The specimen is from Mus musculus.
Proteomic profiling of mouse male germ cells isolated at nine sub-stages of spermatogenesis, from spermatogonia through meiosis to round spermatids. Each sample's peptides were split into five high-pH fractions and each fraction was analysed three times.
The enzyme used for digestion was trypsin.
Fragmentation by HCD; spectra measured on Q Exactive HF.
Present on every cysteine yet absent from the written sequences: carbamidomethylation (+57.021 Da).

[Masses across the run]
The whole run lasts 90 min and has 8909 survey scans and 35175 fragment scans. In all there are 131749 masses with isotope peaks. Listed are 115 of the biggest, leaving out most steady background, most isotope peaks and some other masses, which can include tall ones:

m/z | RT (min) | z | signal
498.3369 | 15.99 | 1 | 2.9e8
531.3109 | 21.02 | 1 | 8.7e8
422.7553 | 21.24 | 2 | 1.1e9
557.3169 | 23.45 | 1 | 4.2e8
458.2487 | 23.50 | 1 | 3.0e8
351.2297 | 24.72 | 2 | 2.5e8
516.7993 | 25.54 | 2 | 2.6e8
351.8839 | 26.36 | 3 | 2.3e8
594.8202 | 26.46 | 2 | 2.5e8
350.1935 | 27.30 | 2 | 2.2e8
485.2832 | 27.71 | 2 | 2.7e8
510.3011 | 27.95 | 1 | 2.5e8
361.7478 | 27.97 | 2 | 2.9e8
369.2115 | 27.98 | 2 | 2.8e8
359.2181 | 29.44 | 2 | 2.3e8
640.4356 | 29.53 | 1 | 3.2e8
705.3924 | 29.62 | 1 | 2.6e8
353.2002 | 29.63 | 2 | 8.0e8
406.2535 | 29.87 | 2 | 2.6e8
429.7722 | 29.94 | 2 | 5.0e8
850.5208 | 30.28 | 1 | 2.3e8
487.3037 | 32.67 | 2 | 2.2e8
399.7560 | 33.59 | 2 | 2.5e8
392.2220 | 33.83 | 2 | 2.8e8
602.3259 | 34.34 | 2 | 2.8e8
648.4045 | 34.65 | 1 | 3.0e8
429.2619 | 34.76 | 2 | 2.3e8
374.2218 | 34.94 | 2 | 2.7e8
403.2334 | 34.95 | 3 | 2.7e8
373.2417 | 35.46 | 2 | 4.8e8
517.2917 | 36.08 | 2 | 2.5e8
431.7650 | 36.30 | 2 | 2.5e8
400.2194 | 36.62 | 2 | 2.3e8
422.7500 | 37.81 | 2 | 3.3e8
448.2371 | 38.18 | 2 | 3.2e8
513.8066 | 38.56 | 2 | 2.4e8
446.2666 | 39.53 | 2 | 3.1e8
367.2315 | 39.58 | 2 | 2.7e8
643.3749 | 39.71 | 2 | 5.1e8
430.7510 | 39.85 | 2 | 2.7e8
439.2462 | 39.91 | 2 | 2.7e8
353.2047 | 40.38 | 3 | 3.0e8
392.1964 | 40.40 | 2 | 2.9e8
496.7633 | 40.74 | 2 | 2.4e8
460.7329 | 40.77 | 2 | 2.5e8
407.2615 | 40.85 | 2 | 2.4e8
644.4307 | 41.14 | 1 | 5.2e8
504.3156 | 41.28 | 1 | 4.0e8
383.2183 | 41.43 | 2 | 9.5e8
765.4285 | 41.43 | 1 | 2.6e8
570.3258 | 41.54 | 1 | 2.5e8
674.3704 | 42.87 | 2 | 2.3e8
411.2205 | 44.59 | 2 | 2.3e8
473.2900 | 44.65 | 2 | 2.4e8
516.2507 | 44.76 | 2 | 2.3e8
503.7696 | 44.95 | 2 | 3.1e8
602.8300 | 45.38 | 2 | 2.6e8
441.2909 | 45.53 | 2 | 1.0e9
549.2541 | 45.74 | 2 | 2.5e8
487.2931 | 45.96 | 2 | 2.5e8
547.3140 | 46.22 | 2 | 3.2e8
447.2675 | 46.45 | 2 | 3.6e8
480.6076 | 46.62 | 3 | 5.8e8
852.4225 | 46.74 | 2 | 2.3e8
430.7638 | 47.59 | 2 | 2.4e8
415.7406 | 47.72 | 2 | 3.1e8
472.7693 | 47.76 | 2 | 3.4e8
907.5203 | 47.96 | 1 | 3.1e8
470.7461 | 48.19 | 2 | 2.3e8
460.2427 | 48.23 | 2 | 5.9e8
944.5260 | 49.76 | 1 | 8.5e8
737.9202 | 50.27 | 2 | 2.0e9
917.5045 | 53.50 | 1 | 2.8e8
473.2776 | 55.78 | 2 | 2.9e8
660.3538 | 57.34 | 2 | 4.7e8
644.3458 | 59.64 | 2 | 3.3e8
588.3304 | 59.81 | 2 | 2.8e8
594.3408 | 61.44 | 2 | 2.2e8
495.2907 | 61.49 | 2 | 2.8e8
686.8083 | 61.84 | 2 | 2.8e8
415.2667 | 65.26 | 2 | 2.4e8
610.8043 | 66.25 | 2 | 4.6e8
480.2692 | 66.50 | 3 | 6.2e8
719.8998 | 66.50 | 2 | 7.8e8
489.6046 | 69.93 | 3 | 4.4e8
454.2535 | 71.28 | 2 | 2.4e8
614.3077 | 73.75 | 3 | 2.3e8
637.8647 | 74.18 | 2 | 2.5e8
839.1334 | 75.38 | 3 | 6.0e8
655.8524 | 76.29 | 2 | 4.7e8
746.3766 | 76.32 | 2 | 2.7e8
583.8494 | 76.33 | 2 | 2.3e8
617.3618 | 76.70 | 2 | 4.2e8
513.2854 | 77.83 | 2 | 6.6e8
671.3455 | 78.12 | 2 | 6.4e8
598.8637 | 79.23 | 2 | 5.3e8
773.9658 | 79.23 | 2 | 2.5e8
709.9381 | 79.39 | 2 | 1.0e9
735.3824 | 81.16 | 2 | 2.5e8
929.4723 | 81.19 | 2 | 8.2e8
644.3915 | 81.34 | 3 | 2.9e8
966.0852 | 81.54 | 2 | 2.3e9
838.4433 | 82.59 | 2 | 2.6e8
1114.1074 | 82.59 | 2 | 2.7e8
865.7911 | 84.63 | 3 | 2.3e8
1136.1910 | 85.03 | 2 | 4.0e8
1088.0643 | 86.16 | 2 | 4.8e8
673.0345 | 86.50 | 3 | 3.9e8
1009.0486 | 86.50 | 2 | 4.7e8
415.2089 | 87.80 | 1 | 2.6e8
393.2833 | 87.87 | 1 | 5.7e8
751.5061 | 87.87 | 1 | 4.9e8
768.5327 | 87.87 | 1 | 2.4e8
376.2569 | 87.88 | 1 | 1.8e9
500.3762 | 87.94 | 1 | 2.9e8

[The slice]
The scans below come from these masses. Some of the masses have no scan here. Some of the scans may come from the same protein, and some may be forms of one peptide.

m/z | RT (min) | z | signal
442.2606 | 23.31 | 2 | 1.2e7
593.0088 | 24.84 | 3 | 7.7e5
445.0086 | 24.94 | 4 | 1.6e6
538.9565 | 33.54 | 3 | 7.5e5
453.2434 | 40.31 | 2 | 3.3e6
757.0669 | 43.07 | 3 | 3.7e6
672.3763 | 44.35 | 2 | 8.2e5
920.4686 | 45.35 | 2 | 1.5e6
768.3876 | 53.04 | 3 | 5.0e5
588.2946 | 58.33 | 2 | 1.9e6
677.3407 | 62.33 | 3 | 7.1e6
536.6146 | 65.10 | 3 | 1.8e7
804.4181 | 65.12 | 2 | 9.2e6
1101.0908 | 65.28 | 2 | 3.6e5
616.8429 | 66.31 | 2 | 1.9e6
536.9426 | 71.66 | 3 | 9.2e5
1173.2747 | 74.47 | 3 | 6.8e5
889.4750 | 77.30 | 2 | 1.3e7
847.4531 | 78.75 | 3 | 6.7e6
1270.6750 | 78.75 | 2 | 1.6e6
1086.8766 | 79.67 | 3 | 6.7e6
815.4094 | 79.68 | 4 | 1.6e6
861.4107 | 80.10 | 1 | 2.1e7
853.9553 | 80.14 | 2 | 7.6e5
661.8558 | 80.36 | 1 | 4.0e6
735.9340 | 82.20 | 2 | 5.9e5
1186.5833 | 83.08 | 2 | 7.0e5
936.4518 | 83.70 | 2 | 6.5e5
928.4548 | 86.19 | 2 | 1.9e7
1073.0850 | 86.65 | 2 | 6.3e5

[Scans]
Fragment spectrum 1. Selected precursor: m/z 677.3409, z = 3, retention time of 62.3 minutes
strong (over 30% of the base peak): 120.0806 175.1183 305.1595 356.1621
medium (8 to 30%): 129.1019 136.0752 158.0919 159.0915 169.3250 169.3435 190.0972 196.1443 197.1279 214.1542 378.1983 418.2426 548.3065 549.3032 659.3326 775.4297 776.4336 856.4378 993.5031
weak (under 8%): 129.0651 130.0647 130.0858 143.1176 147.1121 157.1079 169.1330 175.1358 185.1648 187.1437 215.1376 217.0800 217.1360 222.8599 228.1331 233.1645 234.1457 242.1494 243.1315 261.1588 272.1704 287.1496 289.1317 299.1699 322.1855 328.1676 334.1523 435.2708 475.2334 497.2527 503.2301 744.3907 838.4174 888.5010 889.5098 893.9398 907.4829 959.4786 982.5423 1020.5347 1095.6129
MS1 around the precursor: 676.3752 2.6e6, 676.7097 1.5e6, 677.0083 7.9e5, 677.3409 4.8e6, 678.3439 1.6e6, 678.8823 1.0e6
Assignments: Y immonium = 136.0752; y(1)-H2O = 157.1079; y(1)-NH3 = 158.0919; y(1) = 175.1183; a(2) = 214.1542; b(2) = 242.1494; y(8)^2+ = 497.2527; y(7) = 856.4378; y(15)^2+ = 893.9398; y(8) = 993.5031
Plausible peptides:
- QILEGMSYLHSNMIVHR via the M+2 peak | unlikely

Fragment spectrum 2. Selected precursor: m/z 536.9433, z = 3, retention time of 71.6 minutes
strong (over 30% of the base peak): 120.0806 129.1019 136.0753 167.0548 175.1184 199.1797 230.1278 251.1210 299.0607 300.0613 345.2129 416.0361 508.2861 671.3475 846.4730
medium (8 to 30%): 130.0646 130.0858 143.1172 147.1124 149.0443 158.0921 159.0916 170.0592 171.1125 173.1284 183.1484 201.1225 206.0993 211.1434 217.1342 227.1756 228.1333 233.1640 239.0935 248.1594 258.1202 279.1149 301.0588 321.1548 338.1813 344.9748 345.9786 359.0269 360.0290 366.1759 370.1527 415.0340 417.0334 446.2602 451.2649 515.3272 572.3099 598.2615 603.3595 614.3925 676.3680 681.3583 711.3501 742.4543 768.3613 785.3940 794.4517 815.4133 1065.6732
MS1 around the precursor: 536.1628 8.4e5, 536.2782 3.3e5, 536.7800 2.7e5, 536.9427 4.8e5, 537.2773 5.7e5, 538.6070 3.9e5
Assignments: Y immonium = 136.0753; y(1)-NH3 = 158.0921; y(1) = 175.1184; y(2)-NH3 = 321.1548; y(2) = 338.1813; int. HN[+0.9840]L = 366.1759; b(3) = 370.1527; y(3) = 451.2649; y(4) = 508.2861; b(5) = 598.2615; y(5) = 671.3475; b(6) = 711.3501; y(6)-NH3 = 768.3613; y(6) = 785.3940
Plausible peptides:
- MTHN[+0.9840]LLLNYGLYR | probable

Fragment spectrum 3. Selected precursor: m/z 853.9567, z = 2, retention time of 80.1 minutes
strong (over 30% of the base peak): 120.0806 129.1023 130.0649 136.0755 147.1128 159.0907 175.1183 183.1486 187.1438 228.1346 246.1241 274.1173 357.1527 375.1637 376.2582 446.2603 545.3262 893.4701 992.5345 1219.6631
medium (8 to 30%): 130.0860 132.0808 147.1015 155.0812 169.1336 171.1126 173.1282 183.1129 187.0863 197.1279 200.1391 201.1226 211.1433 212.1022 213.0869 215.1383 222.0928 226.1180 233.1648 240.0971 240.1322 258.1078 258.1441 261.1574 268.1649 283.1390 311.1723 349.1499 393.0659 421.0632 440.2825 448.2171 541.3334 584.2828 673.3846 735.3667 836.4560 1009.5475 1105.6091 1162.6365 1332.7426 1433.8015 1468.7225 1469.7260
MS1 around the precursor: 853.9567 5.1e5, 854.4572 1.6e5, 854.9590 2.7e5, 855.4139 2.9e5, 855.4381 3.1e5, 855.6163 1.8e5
Assignments: y(1)-H2O = 129.1023; y(1)-NH3 = 130.0860; Y immonium = 136.0755; y(1) = 147.1128; W immonium = 159.0907; int. LG = 171.1126; int. TL-CO = 187.1438; int. TL-H2O = 197.1279; int. QV-CO = 200.1391; int. TL = 215.1383; int. QV = 228.1346; a(2) = 246.1241; y(2)-H2O = 258.1441; b(2) = 274.1173; int. GYQ = 349.1499; b(3)-H2O = 357.1527; b(3) = 375.1637; y(4) = 446.2603; int. VGYQ = 448.2171; y(5) = 545.3262; b(6)-H2O = 584.2828; y(6) = 673.3846; y(7) = 836.4560; y(8) = 893.4701; y(9) = 992.5345; y(10) = 1105.6091; y(11) = 1162.6365; y(12) = 1219.6631; y(13) = 1332.7426; y(14) = 1433.8015
Plausible peptides:
- SWTLGGLVGYQVGLEK | confident

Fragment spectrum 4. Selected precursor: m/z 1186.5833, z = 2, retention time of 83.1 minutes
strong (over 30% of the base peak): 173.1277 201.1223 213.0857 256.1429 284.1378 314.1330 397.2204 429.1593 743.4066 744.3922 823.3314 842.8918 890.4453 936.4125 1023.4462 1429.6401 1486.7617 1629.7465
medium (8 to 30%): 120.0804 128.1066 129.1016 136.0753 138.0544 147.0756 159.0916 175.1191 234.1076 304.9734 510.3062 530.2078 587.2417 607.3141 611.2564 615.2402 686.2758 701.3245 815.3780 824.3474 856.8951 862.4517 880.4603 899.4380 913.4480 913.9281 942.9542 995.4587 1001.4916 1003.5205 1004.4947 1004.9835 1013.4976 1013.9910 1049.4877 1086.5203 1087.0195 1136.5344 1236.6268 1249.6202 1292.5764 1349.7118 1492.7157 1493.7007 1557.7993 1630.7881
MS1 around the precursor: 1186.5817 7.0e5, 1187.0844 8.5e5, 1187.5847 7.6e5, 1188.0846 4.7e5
Assignments: y(1) = 147.0756; W immonium = 159.0916; a(2) = 173.1277; b(2) = 201.1223; y(2) = 234.1076; int. TPD = 314.1330; int. PWL = 397.2204; int. PDTD = 429.1593; int. PWLL = 510.3062; b(6)-H2O = 611.2564; int. PDTDW = 615.2402; int. PDTDWA = 686.2758; y(6) = 743.4066; b(14)^2+ = 815.3780; y(7)-H2O = 862.4517; y(7) = 880.4603; b(17)-H2O^2+ = 1004.4947; b(17)-NH3^2+ = 1004.9835; b(17)^2+ = 1013.4976; b(17)^2+ M+1 = 1013.9910; b(9) = 1023.4462; y(18)^2+ = 1086.5203; y(18)^2+ M+1 = 1087.0195; b(10) = 1136.5344; y(10) = 1236.6268; b(11) = 1249.6202; y(11) = 1349.7118; y(12) = 1486.7617; b(13) = 1492.7157; y(13) = 1557.7993; b(14) = 1629.7465
Plausible peptides:
- VTPDTDWAHLLQDHPWLLSQ | confident

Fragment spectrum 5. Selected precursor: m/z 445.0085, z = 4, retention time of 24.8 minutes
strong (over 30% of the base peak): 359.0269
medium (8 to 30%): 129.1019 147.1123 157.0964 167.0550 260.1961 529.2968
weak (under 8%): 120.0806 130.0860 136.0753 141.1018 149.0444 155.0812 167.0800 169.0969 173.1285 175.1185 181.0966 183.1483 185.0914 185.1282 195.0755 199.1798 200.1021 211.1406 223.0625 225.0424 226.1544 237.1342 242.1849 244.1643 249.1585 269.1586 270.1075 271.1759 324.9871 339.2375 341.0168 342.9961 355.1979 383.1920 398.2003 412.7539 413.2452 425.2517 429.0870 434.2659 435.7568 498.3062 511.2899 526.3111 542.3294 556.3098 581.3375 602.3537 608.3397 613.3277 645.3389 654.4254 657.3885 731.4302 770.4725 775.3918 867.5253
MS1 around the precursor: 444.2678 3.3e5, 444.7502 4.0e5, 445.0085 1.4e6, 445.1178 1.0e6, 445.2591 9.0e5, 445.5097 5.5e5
Assignments: b(2)^2+ = 129.1019; y(1)-NH3 = 130.0860; y(1) = 147.1123; y(2)-H2O = 242.1849; y(2) = 260.1961; int. PGD = 270.1075; int. PIK = 339.2375; b(7)-NH3^2+ = 355.1979; int. GVEP = 383.1920; int. KPGD = 398.2003; y(8)^2+ = 434.2659; y(5)-H2O = 511.2899; y(10)^2+ = 526.3111; y(5) = 529.2968; b(5) = 542.3294; int. PIKPGD = 608.3397; y(6) = 657.3885; y(7) = 770.4725; y(8) = 867.5253
Plausible peptides:
- KKGVEPSPSPIKPGDIK | confident

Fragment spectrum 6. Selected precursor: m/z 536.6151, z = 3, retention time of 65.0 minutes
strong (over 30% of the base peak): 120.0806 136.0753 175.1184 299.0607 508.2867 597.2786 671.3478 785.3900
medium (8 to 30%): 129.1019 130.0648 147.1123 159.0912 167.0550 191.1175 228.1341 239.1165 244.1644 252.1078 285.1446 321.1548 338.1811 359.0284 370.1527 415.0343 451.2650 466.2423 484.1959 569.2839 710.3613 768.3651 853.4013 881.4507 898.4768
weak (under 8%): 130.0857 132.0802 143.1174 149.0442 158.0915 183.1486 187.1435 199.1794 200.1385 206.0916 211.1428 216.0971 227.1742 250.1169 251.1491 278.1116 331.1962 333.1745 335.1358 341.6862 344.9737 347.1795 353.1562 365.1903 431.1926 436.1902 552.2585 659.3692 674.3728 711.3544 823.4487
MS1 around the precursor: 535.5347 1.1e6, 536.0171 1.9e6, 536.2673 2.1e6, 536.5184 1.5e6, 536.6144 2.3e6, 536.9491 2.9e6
Compared with scan 2, this peptide measures about 0.98 Da lighter. Recurring here: that scan's b(3), y(1), y(2), y(3), y(4), y(5) and y(6). Shifted by that mass: scan 2's b(5) to 597.2786, b(6) to 710.3613.
Assignments: Y immonium = 136.0753; y(1)-NH3 = 158.0915; y(1) = 175.1184; int. LL-CO = 199.1794; int. NL-CO = 200.1385; int. LL = 227.1742; int. NL = 228.1341; int. NY-CO = 250.1169; int. HN = 252.1078; int. NY = 278.1116; y(2)-NH3 = 321.1548; int. NYG = 335.1358; y(2) = 338.1811; int. THN = 353.1562; int. HNL = 365.1903; b(3) = 370.1527; y(3) = 451.2650; int. THNL = 466.2423; b(4) = 484.1959; y(4) = 508.2867; a(5) = 569.2839; b(5) = 597.2786; y(5) = 671.3478; b(6) = 710.3613; y(6)-NH3 = 768.3651; y(6) = 785.3900; b(7) = 823.4487; y(7)-NH3 = 881.4507; y(7) = 898.4768
Plausible peptides:
- MTHNLLLNYGLYR | confident

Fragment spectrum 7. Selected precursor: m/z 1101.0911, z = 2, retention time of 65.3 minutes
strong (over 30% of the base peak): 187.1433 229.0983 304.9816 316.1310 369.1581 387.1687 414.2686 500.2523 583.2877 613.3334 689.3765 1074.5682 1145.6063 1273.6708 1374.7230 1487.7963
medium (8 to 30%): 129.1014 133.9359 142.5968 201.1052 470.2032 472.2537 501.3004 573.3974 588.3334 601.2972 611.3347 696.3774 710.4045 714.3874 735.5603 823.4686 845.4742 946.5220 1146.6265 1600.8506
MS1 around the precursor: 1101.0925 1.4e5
Assignments: y(1)-H2O = 129.1014; a(2) = 187.1433; int. PM-CO = 201.1052; int. PM = 229.0983; int. PMS = 316.1310; int. PMSA = 387.1687; y(4) = 414.2686; int. PMSAI = 500.2523; y(5) = 501.3004; b(6)-H2O = 583.2877; y(6) = 588.3334; b(6) = 601.2972; int. PMSAII = 613.3334; y(7) = 689.3765; b(7)-H2O = 696.3774; b(7) = 714.3874; y(9) = 845.4742; y(10) = 946.5220; y(12) = 1074.5682; y(13) = 1145.6063; y(14) = 1273.6708; y(15) = 1374.7230; y(16) = 1487.7963
Plausible peptides:
- TIPMSAIITQAGATGVTSSPGIK | confident

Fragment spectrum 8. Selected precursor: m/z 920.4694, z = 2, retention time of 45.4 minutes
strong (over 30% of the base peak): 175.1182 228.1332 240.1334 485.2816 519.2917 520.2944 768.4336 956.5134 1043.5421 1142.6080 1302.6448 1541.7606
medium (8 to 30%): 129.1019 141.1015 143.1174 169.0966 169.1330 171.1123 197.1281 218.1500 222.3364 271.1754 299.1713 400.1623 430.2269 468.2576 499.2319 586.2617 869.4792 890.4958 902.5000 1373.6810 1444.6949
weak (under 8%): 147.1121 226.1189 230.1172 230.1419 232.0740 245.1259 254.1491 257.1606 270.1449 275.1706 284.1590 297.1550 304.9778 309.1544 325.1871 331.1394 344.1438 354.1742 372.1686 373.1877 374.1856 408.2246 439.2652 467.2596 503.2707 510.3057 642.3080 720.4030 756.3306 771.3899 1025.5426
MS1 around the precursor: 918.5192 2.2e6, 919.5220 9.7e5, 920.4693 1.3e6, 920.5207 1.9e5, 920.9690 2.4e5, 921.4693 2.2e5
Assignments: int. AP-CO = 141.1015; a(2) = 143.1174; int. AP = 169.0966; int. VP-CO = 169.1330; b(2) = 171.1123; y(1) = 175.1182; int. VP = 197.1281; int. GAP = 226.1189; b(3) = 228.1332; int. AC = 232.0740; int. APA = 240.1334; a(4) = 271.1754; int. PSV = 284.1590; int. GAPA = 297.1550; b(4) = 299.1713; int. ACV = 331.1394; int. PAAC = 400.1623; a(6) = 439.2652; b(6) = 467.2596; y(5)-NH3 = 468.2576; y(5) = 485.2816; int. PAACV = 499.2319; int. PAACVS = 586.2617; y(8) = 768.4336; y(16)^2+ = 771.3899; y(9) = 869.4792; y(10) = 956.5134; y(11)-H2O = 1025.5426; y(11) = 1043.5421; y(12) = 1142.6080; y(13) = 1302.6448; y(14) = 1373.6810; y(16) = 1541.7606
Plausible peptides:
- GIGAPAACVSSTPSVPAAAR | confident

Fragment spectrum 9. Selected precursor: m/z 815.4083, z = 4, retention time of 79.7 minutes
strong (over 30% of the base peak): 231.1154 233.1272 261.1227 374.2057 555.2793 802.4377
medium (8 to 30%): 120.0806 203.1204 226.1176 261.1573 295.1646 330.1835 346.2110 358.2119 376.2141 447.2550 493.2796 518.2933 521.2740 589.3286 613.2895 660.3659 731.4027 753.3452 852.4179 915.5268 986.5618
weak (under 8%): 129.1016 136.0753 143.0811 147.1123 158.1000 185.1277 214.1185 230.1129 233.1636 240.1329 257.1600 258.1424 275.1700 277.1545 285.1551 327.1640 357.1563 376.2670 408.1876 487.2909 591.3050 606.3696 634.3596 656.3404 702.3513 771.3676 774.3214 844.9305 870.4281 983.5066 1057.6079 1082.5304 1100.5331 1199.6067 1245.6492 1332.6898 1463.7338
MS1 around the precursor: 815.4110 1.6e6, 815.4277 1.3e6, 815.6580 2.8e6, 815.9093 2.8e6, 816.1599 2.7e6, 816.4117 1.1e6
Assignments: y(1)-H2O = 129.1016; int. AA = 143.0811; y(1) = 147.1123; int. AL = 185.1277; a(2) = 203.1204; int. AAA = 214.1185; int. PQ = 226.1176; int. TQ = 230.1129; b(2) = 231.1154; y(2)-H2O = 257.1600; y(2)-NH3 = 258.1424; y(2) = 275.1700; int. AAAA = 285.1551; y(6)^2+ = 295.1646; int. PTQ = 327.1640; b(3) = 330.1835; int. PQM = 357.1563; y(3)-H2O = 358.2119; y(3) = 376.2141; y(4) = 447.2550; y(5) = 518.2933; y(6) = 589.3286; int. PTQSAQ = 613.2895; b(6) = 656.3404; y(7) = 660.3659; y(8) = 731.4027; y(9) = 802.4377; y(18)^2+ = 844.9305; y(10) = 915.5268; y(11) = 986.5618; y(12) = 1057.6079; b(11)-H2O = 1082.5304; b(11) = 1100.5331; b(12) = 1199.6067; y(14) = 1245.6492; y(15) = 1332.6898; y(16) = 1463.7338
Plausible peptides:
- MVVPTQSAQGTVIGSNPQMSGMAALAAAAAATQK | confident

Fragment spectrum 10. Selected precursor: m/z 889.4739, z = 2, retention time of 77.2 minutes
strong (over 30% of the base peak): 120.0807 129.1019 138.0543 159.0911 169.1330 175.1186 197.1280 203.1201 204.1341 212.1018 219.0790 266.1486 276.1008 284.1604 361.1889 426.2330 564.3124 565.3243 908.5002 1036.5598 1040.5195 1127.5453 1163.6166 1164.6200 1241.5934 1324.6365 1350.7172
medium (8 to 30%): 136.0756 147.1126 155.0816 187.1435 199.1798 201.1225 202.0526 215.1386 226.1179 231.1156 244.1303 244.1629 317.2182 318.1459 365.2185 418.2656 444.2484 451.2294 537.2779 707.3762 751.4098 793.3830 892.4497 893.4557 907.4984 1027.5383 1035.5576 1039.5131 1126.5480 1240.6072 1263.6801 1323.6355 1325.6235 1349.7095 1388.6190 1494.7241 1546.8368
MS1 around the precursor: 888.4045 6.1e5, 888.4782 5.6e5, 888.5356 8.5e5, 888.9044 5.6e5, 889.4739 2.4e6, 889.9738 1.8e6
Assignments: F immonium = 120.0807; y(1)-H2O = 129.1019; y(1) = 147.1126; W immonium = 159.0911; y(2) = 204.1341; y(3) = 317.2182; y(4) = 418.2656; y(6) = 751.4098; b(9) = 1027.5383
Plausible peptides:
- KLTVDQINDWFTIGK | probable
Likely co-fragmented peptide: MVPVSVQQSLAVFSQR (2+, m/z 888.47): y(1) = 175.1186; b(2) = 231.1156; y(4) = 537.2779; y(8) = 907.4984; y(9) = 1035.5576; y(10) = 1163.6166; y(12) = 1349.7095

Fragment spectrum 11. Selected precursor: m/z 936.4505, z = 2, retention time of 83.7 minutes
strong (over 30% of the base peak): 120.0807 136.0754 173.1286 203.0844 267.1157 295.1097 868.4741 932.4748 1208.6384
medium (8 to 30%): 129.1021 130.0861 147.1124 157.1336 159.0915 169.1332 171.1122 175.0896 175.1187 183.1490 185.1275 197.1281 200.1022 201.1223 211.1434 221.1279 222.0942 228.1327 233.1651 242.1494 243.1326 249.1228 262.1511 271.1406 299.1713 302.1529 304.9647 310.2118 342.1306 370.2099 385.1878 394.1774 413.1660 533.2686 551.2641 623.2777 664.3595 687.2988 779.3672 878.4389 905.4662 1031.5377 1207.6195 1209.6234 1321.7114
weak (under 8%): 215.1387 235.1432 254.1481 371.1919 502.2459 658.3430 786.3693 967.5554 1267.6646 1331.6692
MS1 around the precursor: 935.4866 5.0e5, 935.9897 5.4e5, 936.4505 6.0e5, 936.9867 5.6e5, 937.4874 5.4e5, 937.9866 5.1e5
Assignments: F immonium = 120.0807; y(1)-H2O = 129.1021; y(1)-NH3 = 130.0861; Y immonium = 136.0754; y(1) = 147.1124; W immonium = 159.0915; a(2) = 267.1157; b(2) = 295.1097; int. VPL = 310.2118; b(3) = 394.1774; y(5) = 623.2777; y(6)-CH4SO = 658.3430; int. PLVM[+15.9949]DD = 687.2988; y(8)-CH4SO = 868.4741; y(8) = 932.4748; y(9) = 1031.5377; y(12)-CH4SO = 1267.6646; y(12) = 1331.6692
Plausible peptides:
- MYVFGGWVPLVM[+15.9949]DDVK | probable

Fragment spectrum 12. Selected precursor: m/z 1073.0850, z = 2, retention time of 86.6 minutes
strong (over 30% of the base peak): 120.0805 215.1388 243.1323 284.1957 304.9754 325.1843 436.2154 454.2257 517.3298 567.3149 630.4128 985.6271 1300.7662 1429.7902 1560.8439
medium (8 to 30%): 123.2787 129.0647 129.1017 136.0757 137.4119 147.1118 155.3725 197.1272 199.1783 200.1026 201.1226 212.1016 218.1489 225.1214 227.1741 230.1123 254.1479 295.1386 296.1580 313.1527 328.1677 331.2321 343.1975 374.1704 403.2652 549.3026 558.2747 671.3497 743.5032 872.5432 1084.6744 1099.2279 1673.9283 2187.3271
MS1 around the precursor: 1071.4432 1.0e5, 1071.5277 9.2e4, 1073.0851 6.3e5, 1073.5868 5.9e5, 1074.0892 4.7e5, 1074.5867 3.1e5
Assignments: int. AG = 129.0647; y(1)-H2O = 129.1017; y(1) = 147.1118; int. IL-CO = 199.1783; y(2)-NH3 = 201.1226; int. AGT-H2O = 212.1016; a(2) = 215.1388; y(2) = 218.1489; b(2)-H2O = 225.1214; int. IL = 227.1741; int. AGT = 230.1123; b(2) = 243.1323; int. VLA = 284.1957; b(3)-H2O = 296.1580; y(3) = 331.2321; int. IAGT = 343.1975; int. LME = 374.1704; b(5)-H2O = 454.2257; y(5) = 517.3298; b(6)-H2O = 567.3149; y(6) = 630.4128; y(7) = 743.5032; y(8) = 872.5432; y(9) = 985.6271; y(12) = 1300.7662; y(13) = 1429.7902; y(14) = 1560.8439; y(15) = 1673.9283
Plausible peptides:
- EIAGTLMESEVLEILSVLAK | confident

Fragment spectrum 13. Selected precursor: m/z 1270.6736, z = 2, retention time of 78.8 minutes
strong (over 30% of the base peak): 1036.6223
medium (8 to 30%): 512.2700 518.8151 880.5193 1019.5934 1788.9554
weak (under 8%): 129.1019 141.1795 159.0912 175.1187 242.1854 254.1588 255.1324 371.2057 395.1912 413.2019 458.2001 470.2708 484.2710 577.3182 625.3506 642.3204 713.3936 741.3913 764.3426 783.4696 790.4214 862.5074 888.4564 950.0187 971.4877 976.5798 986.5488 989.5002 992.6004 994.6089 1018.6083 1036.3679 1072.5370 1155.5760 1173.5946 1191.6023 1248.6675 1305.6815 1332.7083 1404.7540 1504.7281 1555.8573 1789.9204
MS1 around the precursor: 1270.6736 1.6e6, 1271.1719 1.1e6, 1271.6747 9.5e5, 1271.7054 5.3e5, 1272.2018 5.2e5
Assignments: W immonium = 159.0912; y(1) = 175.1187; int. PR = 254.1588; b(3) = 371.2057; int. WVGD = 458.2001; b(4) = 470.2708; b(6) = 642.3204; a(7) = 713.3936; b(7) = 741.3913; y(7) = 783.4696; b(8) = 888.4564; y(17)^2+ = 950.0187; b(9)-H2O = 971.4877; b(9) = 989.5002; y(9)-H2O = 1018.6083; y(9)-NH3 = 1019.5934; y(9) = 1036.6223; b(10)-H2O = 1072.5370; b(11)-H2O = 1173.5946; b(11) = 1191.6023; y(12)-NH3 = 1332.7083; b(14) = 1504.7281
Plausible peptides:
- LAWVGDVFTTTPTDPRPLTSPLR | probable

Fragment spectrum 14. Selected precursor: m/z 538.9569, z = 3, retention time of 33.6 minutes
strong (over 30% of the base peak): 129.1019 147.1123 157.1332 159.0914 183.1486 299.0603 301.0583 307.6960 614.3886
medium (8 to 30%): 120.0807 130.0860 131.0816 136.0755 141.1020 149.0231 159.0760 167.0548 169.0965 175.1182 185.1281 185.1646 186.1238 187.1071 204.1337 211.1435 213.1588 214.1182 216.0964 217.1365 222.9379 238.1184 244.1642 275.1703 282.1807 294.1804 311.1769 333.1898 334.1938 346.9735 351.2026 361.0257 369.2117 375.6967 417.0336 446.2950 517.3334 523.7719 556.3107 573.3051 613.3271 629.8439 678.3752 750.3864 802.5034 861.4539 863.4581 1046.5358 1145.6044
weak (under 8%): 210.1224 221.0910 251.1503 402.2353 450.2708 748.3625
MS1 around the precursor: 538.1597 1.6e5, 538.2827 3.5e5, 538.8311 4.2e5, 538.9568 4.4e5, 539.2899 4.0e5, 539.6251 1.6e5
Assignments: y(1)-H2O = 129.1019; y(1)-NH3 = 130.0860; a(2) = 131.0816; y(1) = 147.1123; b(2) = 159.0760; y(2)-H2O = 186.1238; y(2)-NH3 = 187.1071; y(2) = 204.1337; y(3) = 275.1703; y(10)^2+ = 523.7719; y(11)^2+ = 573.3051; y(12)^2+ = 629.8439; y(13)^2+ = 678.3752; y(10) = 1046.5358; y(11) = 1145.6044
Plausible peptides:
- TGTPLVTMRPASQAGK | confident

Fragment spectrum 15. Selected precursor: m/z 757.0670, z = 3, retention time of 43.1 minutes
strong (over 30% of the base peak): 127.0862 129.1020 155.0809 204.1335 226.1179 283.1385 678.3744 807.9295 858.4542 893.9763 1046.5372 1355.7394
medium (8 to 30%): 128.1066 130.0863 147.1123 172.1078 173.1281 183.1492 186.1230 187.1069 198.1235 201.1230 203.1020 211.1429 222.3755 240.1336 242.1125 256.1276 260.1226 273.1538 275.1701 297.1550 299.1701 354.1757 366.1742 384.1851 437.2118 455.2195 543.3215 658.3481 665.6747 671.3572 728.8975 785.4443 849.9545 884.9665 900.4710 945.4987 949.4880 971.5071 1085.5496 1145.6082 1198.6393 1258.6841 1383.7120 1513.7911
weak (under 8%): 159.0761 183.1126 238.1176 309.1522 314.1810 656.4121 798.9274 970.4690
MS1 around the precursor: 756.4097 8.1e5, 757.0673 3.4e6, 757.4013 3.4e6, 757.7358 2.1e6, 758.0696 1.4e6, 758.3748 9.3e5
Against scan 14, the neutral mass is about 654.33 Da heavier. Shared peaks include scan 14's y(1), y(2), y(3), y(10), y(11) and y(13)^2+.
Assignments: int. GP-CO = 127.0862; y(1)-H2O = 129.1020; y(1)-NH3 = 130.0863; y(1) = 147.1123; int. GP = 155.0809; int. TG = 159.0761; a(2) = 173.1281; b(2)-H2O = 183.1126; int. PL-CO = 183.1492; y(2)-H2O = 186.1230; y(2)-NH3 = 187.1069; int. PQ-CO = 198.1235; b(2) = 201.1230; int. TT = 203.1020; y(2) = 204.1335; int. PL = 211.1429; int. PQ = 226.1179; int. TGP-H2O = 238.1176; b(3)-H2O = 240.1336; int. TTG-H2O = 242.1125; int. TGP = 256.1276; int. TTG = 260.1226; y(3) = 275.1701; int. GPQ = 283.1385; int. PQA = 297.1550; int. GPQA = 354.1757; int. TGPQ = 384.1851; int. PASQA = 455.2195; y(7) = 658.3481; y(20)^3+ = 671.3572; y(13)^2+ = 678.3744; y(14)^2+ = 728.8975; y(16)-H2O^2+ = 798.9274; y(16)^2+ = 807.9295; y(17)^2+ = 858.4542; y(18)-H2O^2+ = 884.9665; y(18)^2+ = 893.9763; y(19)-NH3^2+ = 949.4880; y(10) = 1046.5372; y(11) = 1145.6082; y(12) = 1258.6841; y(13) = 1355.7394
Plausible peptides:
- VTGPQATTGTPLVTMRPASQAGK | confident

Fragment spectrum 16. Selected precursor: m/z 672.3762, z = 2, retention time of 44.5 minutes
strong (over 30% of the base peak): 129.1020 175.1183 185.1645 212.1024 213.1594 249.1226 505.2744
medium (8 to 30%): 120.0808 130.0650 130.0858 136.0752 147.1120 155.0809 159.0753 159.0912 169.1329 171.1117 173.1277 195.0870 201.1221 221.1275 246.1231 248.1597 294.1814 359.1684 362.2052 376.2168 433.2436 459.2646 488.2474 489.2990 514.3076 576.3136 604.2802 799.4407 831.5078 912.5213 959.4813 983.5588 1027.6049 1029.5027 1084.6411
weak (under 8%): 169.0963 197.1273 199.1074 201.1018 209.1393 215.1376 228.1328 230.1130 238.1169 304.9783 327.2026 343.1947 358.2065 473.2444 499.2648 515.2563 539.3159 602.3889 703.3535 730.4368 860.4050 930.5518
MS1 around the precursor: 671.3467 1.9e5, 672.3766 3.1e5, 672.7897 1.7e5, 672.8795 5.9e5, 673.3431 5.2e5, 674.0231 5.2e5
Assignments: y(1)-H2O = 129.1020; y(1)-NH3 = 130.0858; y(1) = 147.1120; b(2) = 159.0753; y(2) = 248.1597; y(3)-H2O = 358.2065; y(3) = 376.2168; y(4) = 489.2990; y(9)^2+ = 514.3076; y(5) = 602.3889; y(6) = 730.4368; y(8) = 930.5518; y(9) = 1027.6049; y(10) = 1084.6411
Plausible peptides:
- ASTGPVTQIIQTK | confident

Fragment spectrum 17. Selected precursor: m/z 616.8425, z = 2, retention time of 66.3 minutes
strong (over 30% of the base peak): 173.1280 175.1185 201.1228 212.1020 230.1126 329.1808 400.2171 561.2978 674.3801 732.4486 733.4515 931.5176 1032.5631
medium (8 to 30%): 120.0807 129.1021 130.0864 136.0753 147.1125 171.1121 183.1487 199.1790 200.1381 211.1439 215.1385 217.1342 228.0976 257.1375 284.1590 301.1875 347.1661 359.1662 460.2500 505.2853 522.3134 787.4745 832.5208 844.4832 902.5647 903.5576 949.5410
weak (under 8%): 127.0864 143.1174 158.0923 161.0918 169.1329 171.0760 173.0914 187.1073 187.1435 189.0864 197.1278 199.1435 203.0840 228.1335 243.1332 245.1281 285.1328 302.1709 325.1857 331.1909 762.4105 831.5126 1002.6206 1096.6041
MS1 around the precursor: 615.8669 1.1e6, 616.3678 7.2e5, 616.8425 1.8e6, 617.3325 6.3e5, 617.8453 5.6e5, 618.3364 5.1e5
Assignments: int. GL-CO = 143.1174; y(1)-NH3 = 158.0923; int. TS-CO = 161.0918; int. TS-H2O = 171.0760; int. GL = 171.1121; a(2) = 173.1280; y(1) = 175.1185; int. LT-CO = 187.1435; int. TS = 189.0864; int. LT-H2O = 197.1278; b(2) = 201.1228; int. LT = 215.1385; b(3)-H2O = 284.1590; b(3) = 302.1709; y(6)-NH3^2+ = 329.1808; y(3) = 347.1661; y(4) = 460.2500; y(5) = 561.2978; y(6) = 674.3801; y(8) = 844.4832; y(9) = 931.5176; y(10) = 1032.5631
Plausible peptides:
- SLTSGLLTIGDR | confident

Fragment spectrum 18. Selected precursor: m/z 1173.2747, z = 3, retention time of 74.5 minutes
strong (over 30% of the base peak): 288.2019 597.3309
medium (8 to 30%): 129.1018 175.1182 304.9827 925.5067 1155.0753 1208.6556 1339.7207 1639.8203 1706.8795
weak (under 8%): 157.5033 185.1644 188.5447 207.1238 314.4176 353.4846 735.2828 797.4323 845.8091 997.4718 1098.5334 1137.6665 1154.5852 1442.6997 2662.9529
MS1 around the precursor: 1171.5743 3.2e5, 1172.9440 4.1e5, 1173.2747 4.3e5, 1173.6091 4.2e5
Assignments: y(1) = 175.1182; b(4)-NH3^2+ = 207.1238; y(2) = 288.2019; y(5) = 597.3309; y(8) = 925.5067; y(10) = 1137.6665; y(20)^2+ = 1154.5852; b(12) = 1208.6556; y(12) = 1339.7207; y(14) = 1639.8203
Plausible peptides:
- KTLSGFSSTSVLPHTGYIYHSDIVQSLPPDLR via the M+2 peak | probable

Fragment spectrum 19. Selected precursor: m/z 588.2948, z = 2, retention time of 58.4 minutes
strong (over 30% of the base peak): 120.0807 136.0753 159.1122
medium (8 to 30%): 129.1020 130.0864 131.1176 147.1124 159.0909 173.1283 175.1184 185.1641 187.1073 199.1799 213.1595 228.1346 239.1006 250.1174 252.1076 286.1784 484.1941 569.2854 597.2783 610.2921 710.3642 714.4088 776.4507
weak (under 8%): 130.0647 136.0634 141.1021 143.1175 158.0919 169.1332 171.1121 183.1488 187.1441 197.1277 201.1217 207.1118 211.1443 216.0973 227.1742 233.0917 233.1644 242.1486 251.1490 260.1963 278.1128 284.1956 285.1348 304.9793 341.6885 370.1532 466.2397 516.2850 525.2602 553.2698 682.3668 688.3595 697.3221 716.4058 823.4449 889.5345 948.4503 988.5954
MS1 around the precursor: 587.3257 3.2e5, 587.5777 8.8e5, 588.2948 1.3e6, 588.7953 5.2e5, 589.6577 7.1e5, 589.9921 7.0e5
Compared with scan 6, this peptide measures about 432.25 Da lighter. Recurring here: scan 6's b(3), b(4), b(5), b(6) and b(7). Moved by the same mass: scan 6's y(5) to 239.1006 (y(2) here).
Assignments: Y immonium = 136.0753; b(2) = 233.0917; y(2) = 239.1006; b(3) = 370.1532; int. THNL = 466.2397; b(4) = 484.1941; a(5) = 569.2854; b(5) = 597.2783; a(6) = 682.3668; b(6) = 710.3642; b(7) = 823.4449
Plausible peptides:
- MTHNLLLNYG | confident

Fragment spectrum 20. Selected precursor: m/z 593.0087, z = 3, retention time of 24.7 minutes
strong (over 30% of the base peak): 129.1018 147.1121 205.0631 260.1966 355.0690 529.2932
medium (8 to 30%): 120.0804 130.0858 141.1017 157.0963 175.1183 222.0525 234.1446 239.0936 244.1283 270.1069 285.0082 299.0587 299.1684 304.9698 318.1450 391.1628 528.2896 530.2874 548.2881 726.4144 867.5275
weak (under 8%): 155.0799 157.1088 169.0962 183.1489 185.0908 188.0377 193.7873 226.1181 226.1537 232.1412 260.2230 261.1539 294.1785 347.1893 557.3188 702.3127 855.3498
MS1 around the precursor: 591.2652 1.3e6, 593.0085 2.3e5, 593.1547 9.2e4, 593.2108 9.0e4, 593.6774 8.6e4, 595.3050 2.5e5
The same neutral mass as scan 5, at another charge and at about the same time. The peaks in common include scan 5's b(2)^2+, y(1), y(2), y(5) and y(8).
Assignments: b(2)^2+ = 129.1018; y(1)-NH3 = 130.0858; y(1) = 147.1121; y(2) = 260.1966; int. PGD = 270.1069; y(5) = 529.2932; b(7) = 726.4144; y(8) = 867.5275
Plausible peptides:
- KKGVEPSPSPIKPGDIK | probable

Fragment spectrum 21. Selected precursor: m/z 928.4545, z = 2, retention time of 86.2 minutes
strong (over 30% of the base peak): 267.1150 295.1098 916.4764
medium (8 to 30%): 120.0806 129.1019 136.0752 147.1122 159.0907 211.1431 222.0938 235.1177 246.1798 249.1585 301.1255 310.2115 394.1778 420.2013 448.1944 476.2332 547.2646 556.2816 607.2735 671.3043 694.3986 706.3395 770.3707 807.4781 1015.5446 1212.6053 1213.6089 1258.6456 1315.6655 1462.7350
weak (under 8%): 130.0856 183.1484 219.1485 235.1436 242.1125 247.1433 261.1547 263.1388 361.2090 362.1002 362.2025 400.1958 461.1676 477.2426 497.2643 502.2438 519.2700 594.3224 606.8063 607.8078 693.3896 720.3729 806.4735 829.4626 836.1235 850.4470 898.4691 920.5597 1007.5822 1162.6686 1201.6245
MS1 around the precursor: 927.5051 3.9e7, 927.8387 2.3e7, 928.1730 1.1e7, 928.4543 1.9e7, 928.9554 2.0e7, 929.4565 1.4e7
Compared with scan 11, this peptide measures about 15.99 Da lighter. The peaks in common include that scan's b(2), b(3) and y(1). Shifted by that mass: that scan's y(5) to 607.2735, y(8) to 916.4764, y(9) to 1015.5446, y(12) to 1315.6655.
Assignments: F immonium = 120.0806; y(1)-H2O = 129.1019; y(1)-NH3 = 130.0856; Y immonium = 136.0752; y(1) = 147.1122; W immonium = 159.0907; int. PL-CO = 183.1484; int. PL = 211.1431; int. VF-CO = 219.1485; int. YV-CO = 235.1436; y(2) = 246.1798; int. VF = 247.1433; int. YV = 263.1388; a(2) = 267.1150; b(2) = 295.1098; int. GGW = 301.1255; int. VPL = 310.2115; y(3) = 361.2090; int. MDD = 362.1002; b(3) = 394.1778; int. GGWV = 400.1958; int. FGGW = 448.1944; int. VMDD = 461.1676; y(4) = 476.2332; int. PLVMD = 556.2816; y(5) = 607.2735; int. PLVMDD = 671.3043; y(6) = 706.3395; y(8)-H2O = 898.4691; y(8) = 916.4764; y(9) = 1015.5446; y(10) = 1201.6245; y(11) = 1258.6456; y(12) = 1315.6655; y(13) = 1462.7350
Plausible peptides:
- MYVFGGWVPLVMDDVK | confident

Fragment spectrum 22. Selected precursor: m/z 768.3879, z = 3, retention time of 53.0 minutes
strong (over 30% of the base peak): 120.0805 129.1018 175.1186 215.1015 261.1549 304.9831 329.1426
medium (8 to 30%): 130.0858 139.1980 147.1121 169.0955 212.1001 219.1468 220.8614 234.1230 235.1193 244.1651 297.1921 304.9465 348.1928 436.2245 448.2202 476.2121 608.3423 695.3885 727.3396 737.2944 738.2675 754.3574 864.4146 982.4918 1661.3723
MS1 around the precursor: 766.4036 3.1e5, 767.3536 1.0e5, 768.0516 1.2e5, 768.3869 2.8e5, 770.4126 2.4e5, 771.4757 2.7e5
Assignments: F immonium = 120.0805; y(1)-H2O = 129.1018; y(1)-NH3 = 130.0858; y(1) = 147.1121; b(2) = 215.1015; y(2) = 261.1549; b(3) = 329.1426; y(6)^2+ = 348.1928; int. ANHL = 436.2245; a(4) = 448.2202; b(4) = 476.2121; y(5) = 608.3423; y(6) = 695.3885; y(8) = 982.4918
Plausible peptides:
- VDNFVANHLATHTWSPHLNK via the M+2 peak | probable

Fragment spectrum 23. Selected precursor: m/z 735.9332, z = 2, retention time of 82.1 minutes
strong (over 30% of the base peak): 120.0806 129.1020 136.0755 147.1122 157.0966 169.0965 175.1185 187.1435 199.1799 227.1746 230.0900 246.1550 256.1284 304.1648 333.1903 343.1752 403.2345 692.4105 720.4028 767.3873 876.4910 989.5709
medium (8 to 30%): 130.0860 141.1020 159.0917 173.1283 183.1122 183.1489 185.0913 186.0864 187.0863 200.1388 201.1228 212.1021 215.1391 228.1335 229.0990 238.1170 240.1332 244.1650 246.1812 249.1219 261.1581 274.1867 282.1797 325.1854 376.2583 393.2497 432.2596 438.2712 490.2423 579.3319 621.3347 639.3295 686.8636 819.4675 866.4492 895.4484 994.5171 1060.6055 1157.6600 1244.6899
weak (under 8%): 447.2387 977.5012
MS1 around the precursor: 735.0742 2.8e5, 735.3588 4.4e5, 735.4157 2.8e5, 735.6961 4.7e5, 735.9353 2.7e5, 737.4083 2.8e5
Assignments: F immonium = 120.0806; y(1) = 175.1185; a(2) = 199.1799; b(2) = 227.1746; int. SPA-H2O = 238.1170; y(2) = 246.1550; int. SPA = 256.1284; int. PAL = 282.1797; b(4)-H2O = 393.2497; int. GVVF = 403.2345; int. PALGV = 438.2712; y(11)^2+ = 579.3319; y(5) = 621.3347; y(6) = 720.4028; y(7) = 819.4675; y(8) = 876.4910; y(9) = 989.5709; y(10) = 1060.6055; y(11) = 1157.6600; y(12) = 1244.6899
Plausible peptides:
- LLSPALGVVFLN[+0.9840]AR | confident

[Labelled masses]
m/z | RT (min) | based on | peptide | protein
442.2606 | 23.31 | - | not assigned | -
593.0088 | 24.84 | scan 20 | KKGVEPSPSPIKPGDIK | Ufd1
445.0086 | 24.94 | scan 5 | KKGVEPSPSPIKPGDIK | Ufd1
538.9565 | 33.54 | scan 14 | TGTPLVTMRPASQAGK | Hcfc1
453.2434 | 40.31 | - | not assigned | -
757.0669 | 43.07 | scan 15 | VTGPQATTGTPLVTMRPASQAGK | Hcfc1
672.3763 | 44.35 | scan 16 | ASTGPVTQIIQTK | Hcfc1
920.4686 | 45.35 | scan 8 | GIGAPAACVSSTPSVPAAAR | Sympk
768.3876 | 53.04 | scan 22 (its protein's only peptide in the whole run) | VDNFVANHLATHTWSPHLNK via the M+2 peak | Bod1l (rests on one peptide)
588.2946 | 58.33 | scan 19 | MTHNLLLNYG | Hdac1 (or a close relative)
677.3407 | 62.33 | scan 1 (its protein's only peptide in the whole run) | QILEGMSYLHSNMIVHR via the M+2 peak (only a guess) | Map3k3, if the peptide is right (rests on one peptide)
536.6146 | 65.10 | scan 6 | MTHNLLLNYGLYR | Hdac1 (or a close relative)
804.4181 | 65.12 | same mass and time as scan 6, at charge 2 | MTHNLLLNYGLYR | Hdac1 (or a close relative)
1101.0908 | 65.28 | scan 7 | TIPMSAIITQAGATGVTSSPGIK | Hcfc1
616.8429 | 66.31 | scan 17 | SLTSGLLTIGDR | Acly
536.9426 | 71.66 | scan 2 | MTHN[+0.9840]LLLNYGLYR | Hdac1 (or a close relative)
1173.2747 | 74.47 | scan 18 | KTLSGFSSTSVLPHTGYIYHSDIVQSLPPDLR via the M+2 peak | Prpf31
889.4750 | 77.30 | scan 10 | KLTVDQINDWFTIGK | Tdrd9
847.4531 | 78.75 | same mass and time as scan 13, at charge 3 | LAWVGDVFTTTPTDPRPLTSPLR | Prrc2a
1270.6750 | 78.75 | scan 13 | LAWVGDVFTTTPTDPRPLTSPLR | Prrc2a
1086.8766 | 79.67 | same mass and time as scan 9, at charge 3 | MVVPTQSAQGTVIGSNPQMSGMAALAAAAAATQK | Hcfc1
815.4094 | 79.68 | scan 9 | MVVPTQSAQGTVIGSNPQMSGMAALAAAAAATQK | Hcfc1
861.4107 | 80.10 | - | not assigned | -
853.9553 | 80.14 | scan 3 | SWTLGGLVGYQVGLEK | Tdrd9
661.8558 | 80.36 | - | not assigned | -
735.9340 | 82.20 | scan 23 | LLSPALGVVFLN[+0.9840]AR | Map1s
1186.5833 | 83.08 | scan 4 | VTPDTDWAHLLQDHPWLLSQ | Acly
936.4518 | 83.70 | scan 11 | MYVFGGWVPLVM[+15.9949]DDVK | Hcfc1
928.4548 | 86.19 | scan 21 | MYVFGGWVPLVMDDVK | Hcfc1
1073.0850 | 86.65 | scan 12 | EIAGTLMESEVLEILSVLAK | Unc45a

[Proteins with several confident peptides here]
- Scans 2, 6 and 19: 2 peptides of Histone deacetylase 1 (Hdac1, O09106). These scans cover residues 37-49 of its 482 residues. Each could also come from a close relative.
- Scans 3 and 10: 2 peptides of ATP-dependent RNA helicase TDRD9 (Tdrd9, Q14BI7). These scans cover residues 4-18 and 206-221 of its 1383 residues.
- Scans 4 and 17: 2 peptides of ATP-citrate synthase (Acly, Q91V92). These scans cover residues 34-53 and 913-924 of its 1091 residues.
- Scans 7, 9, 11, 14, 15, 16 and 21: 6 peptides of Host cell factor 1 (Hcfc1, Q61191). These scans cover residues 267-282, 489-511, 525-558, 701-713 and 771-793 of its 2045 residues.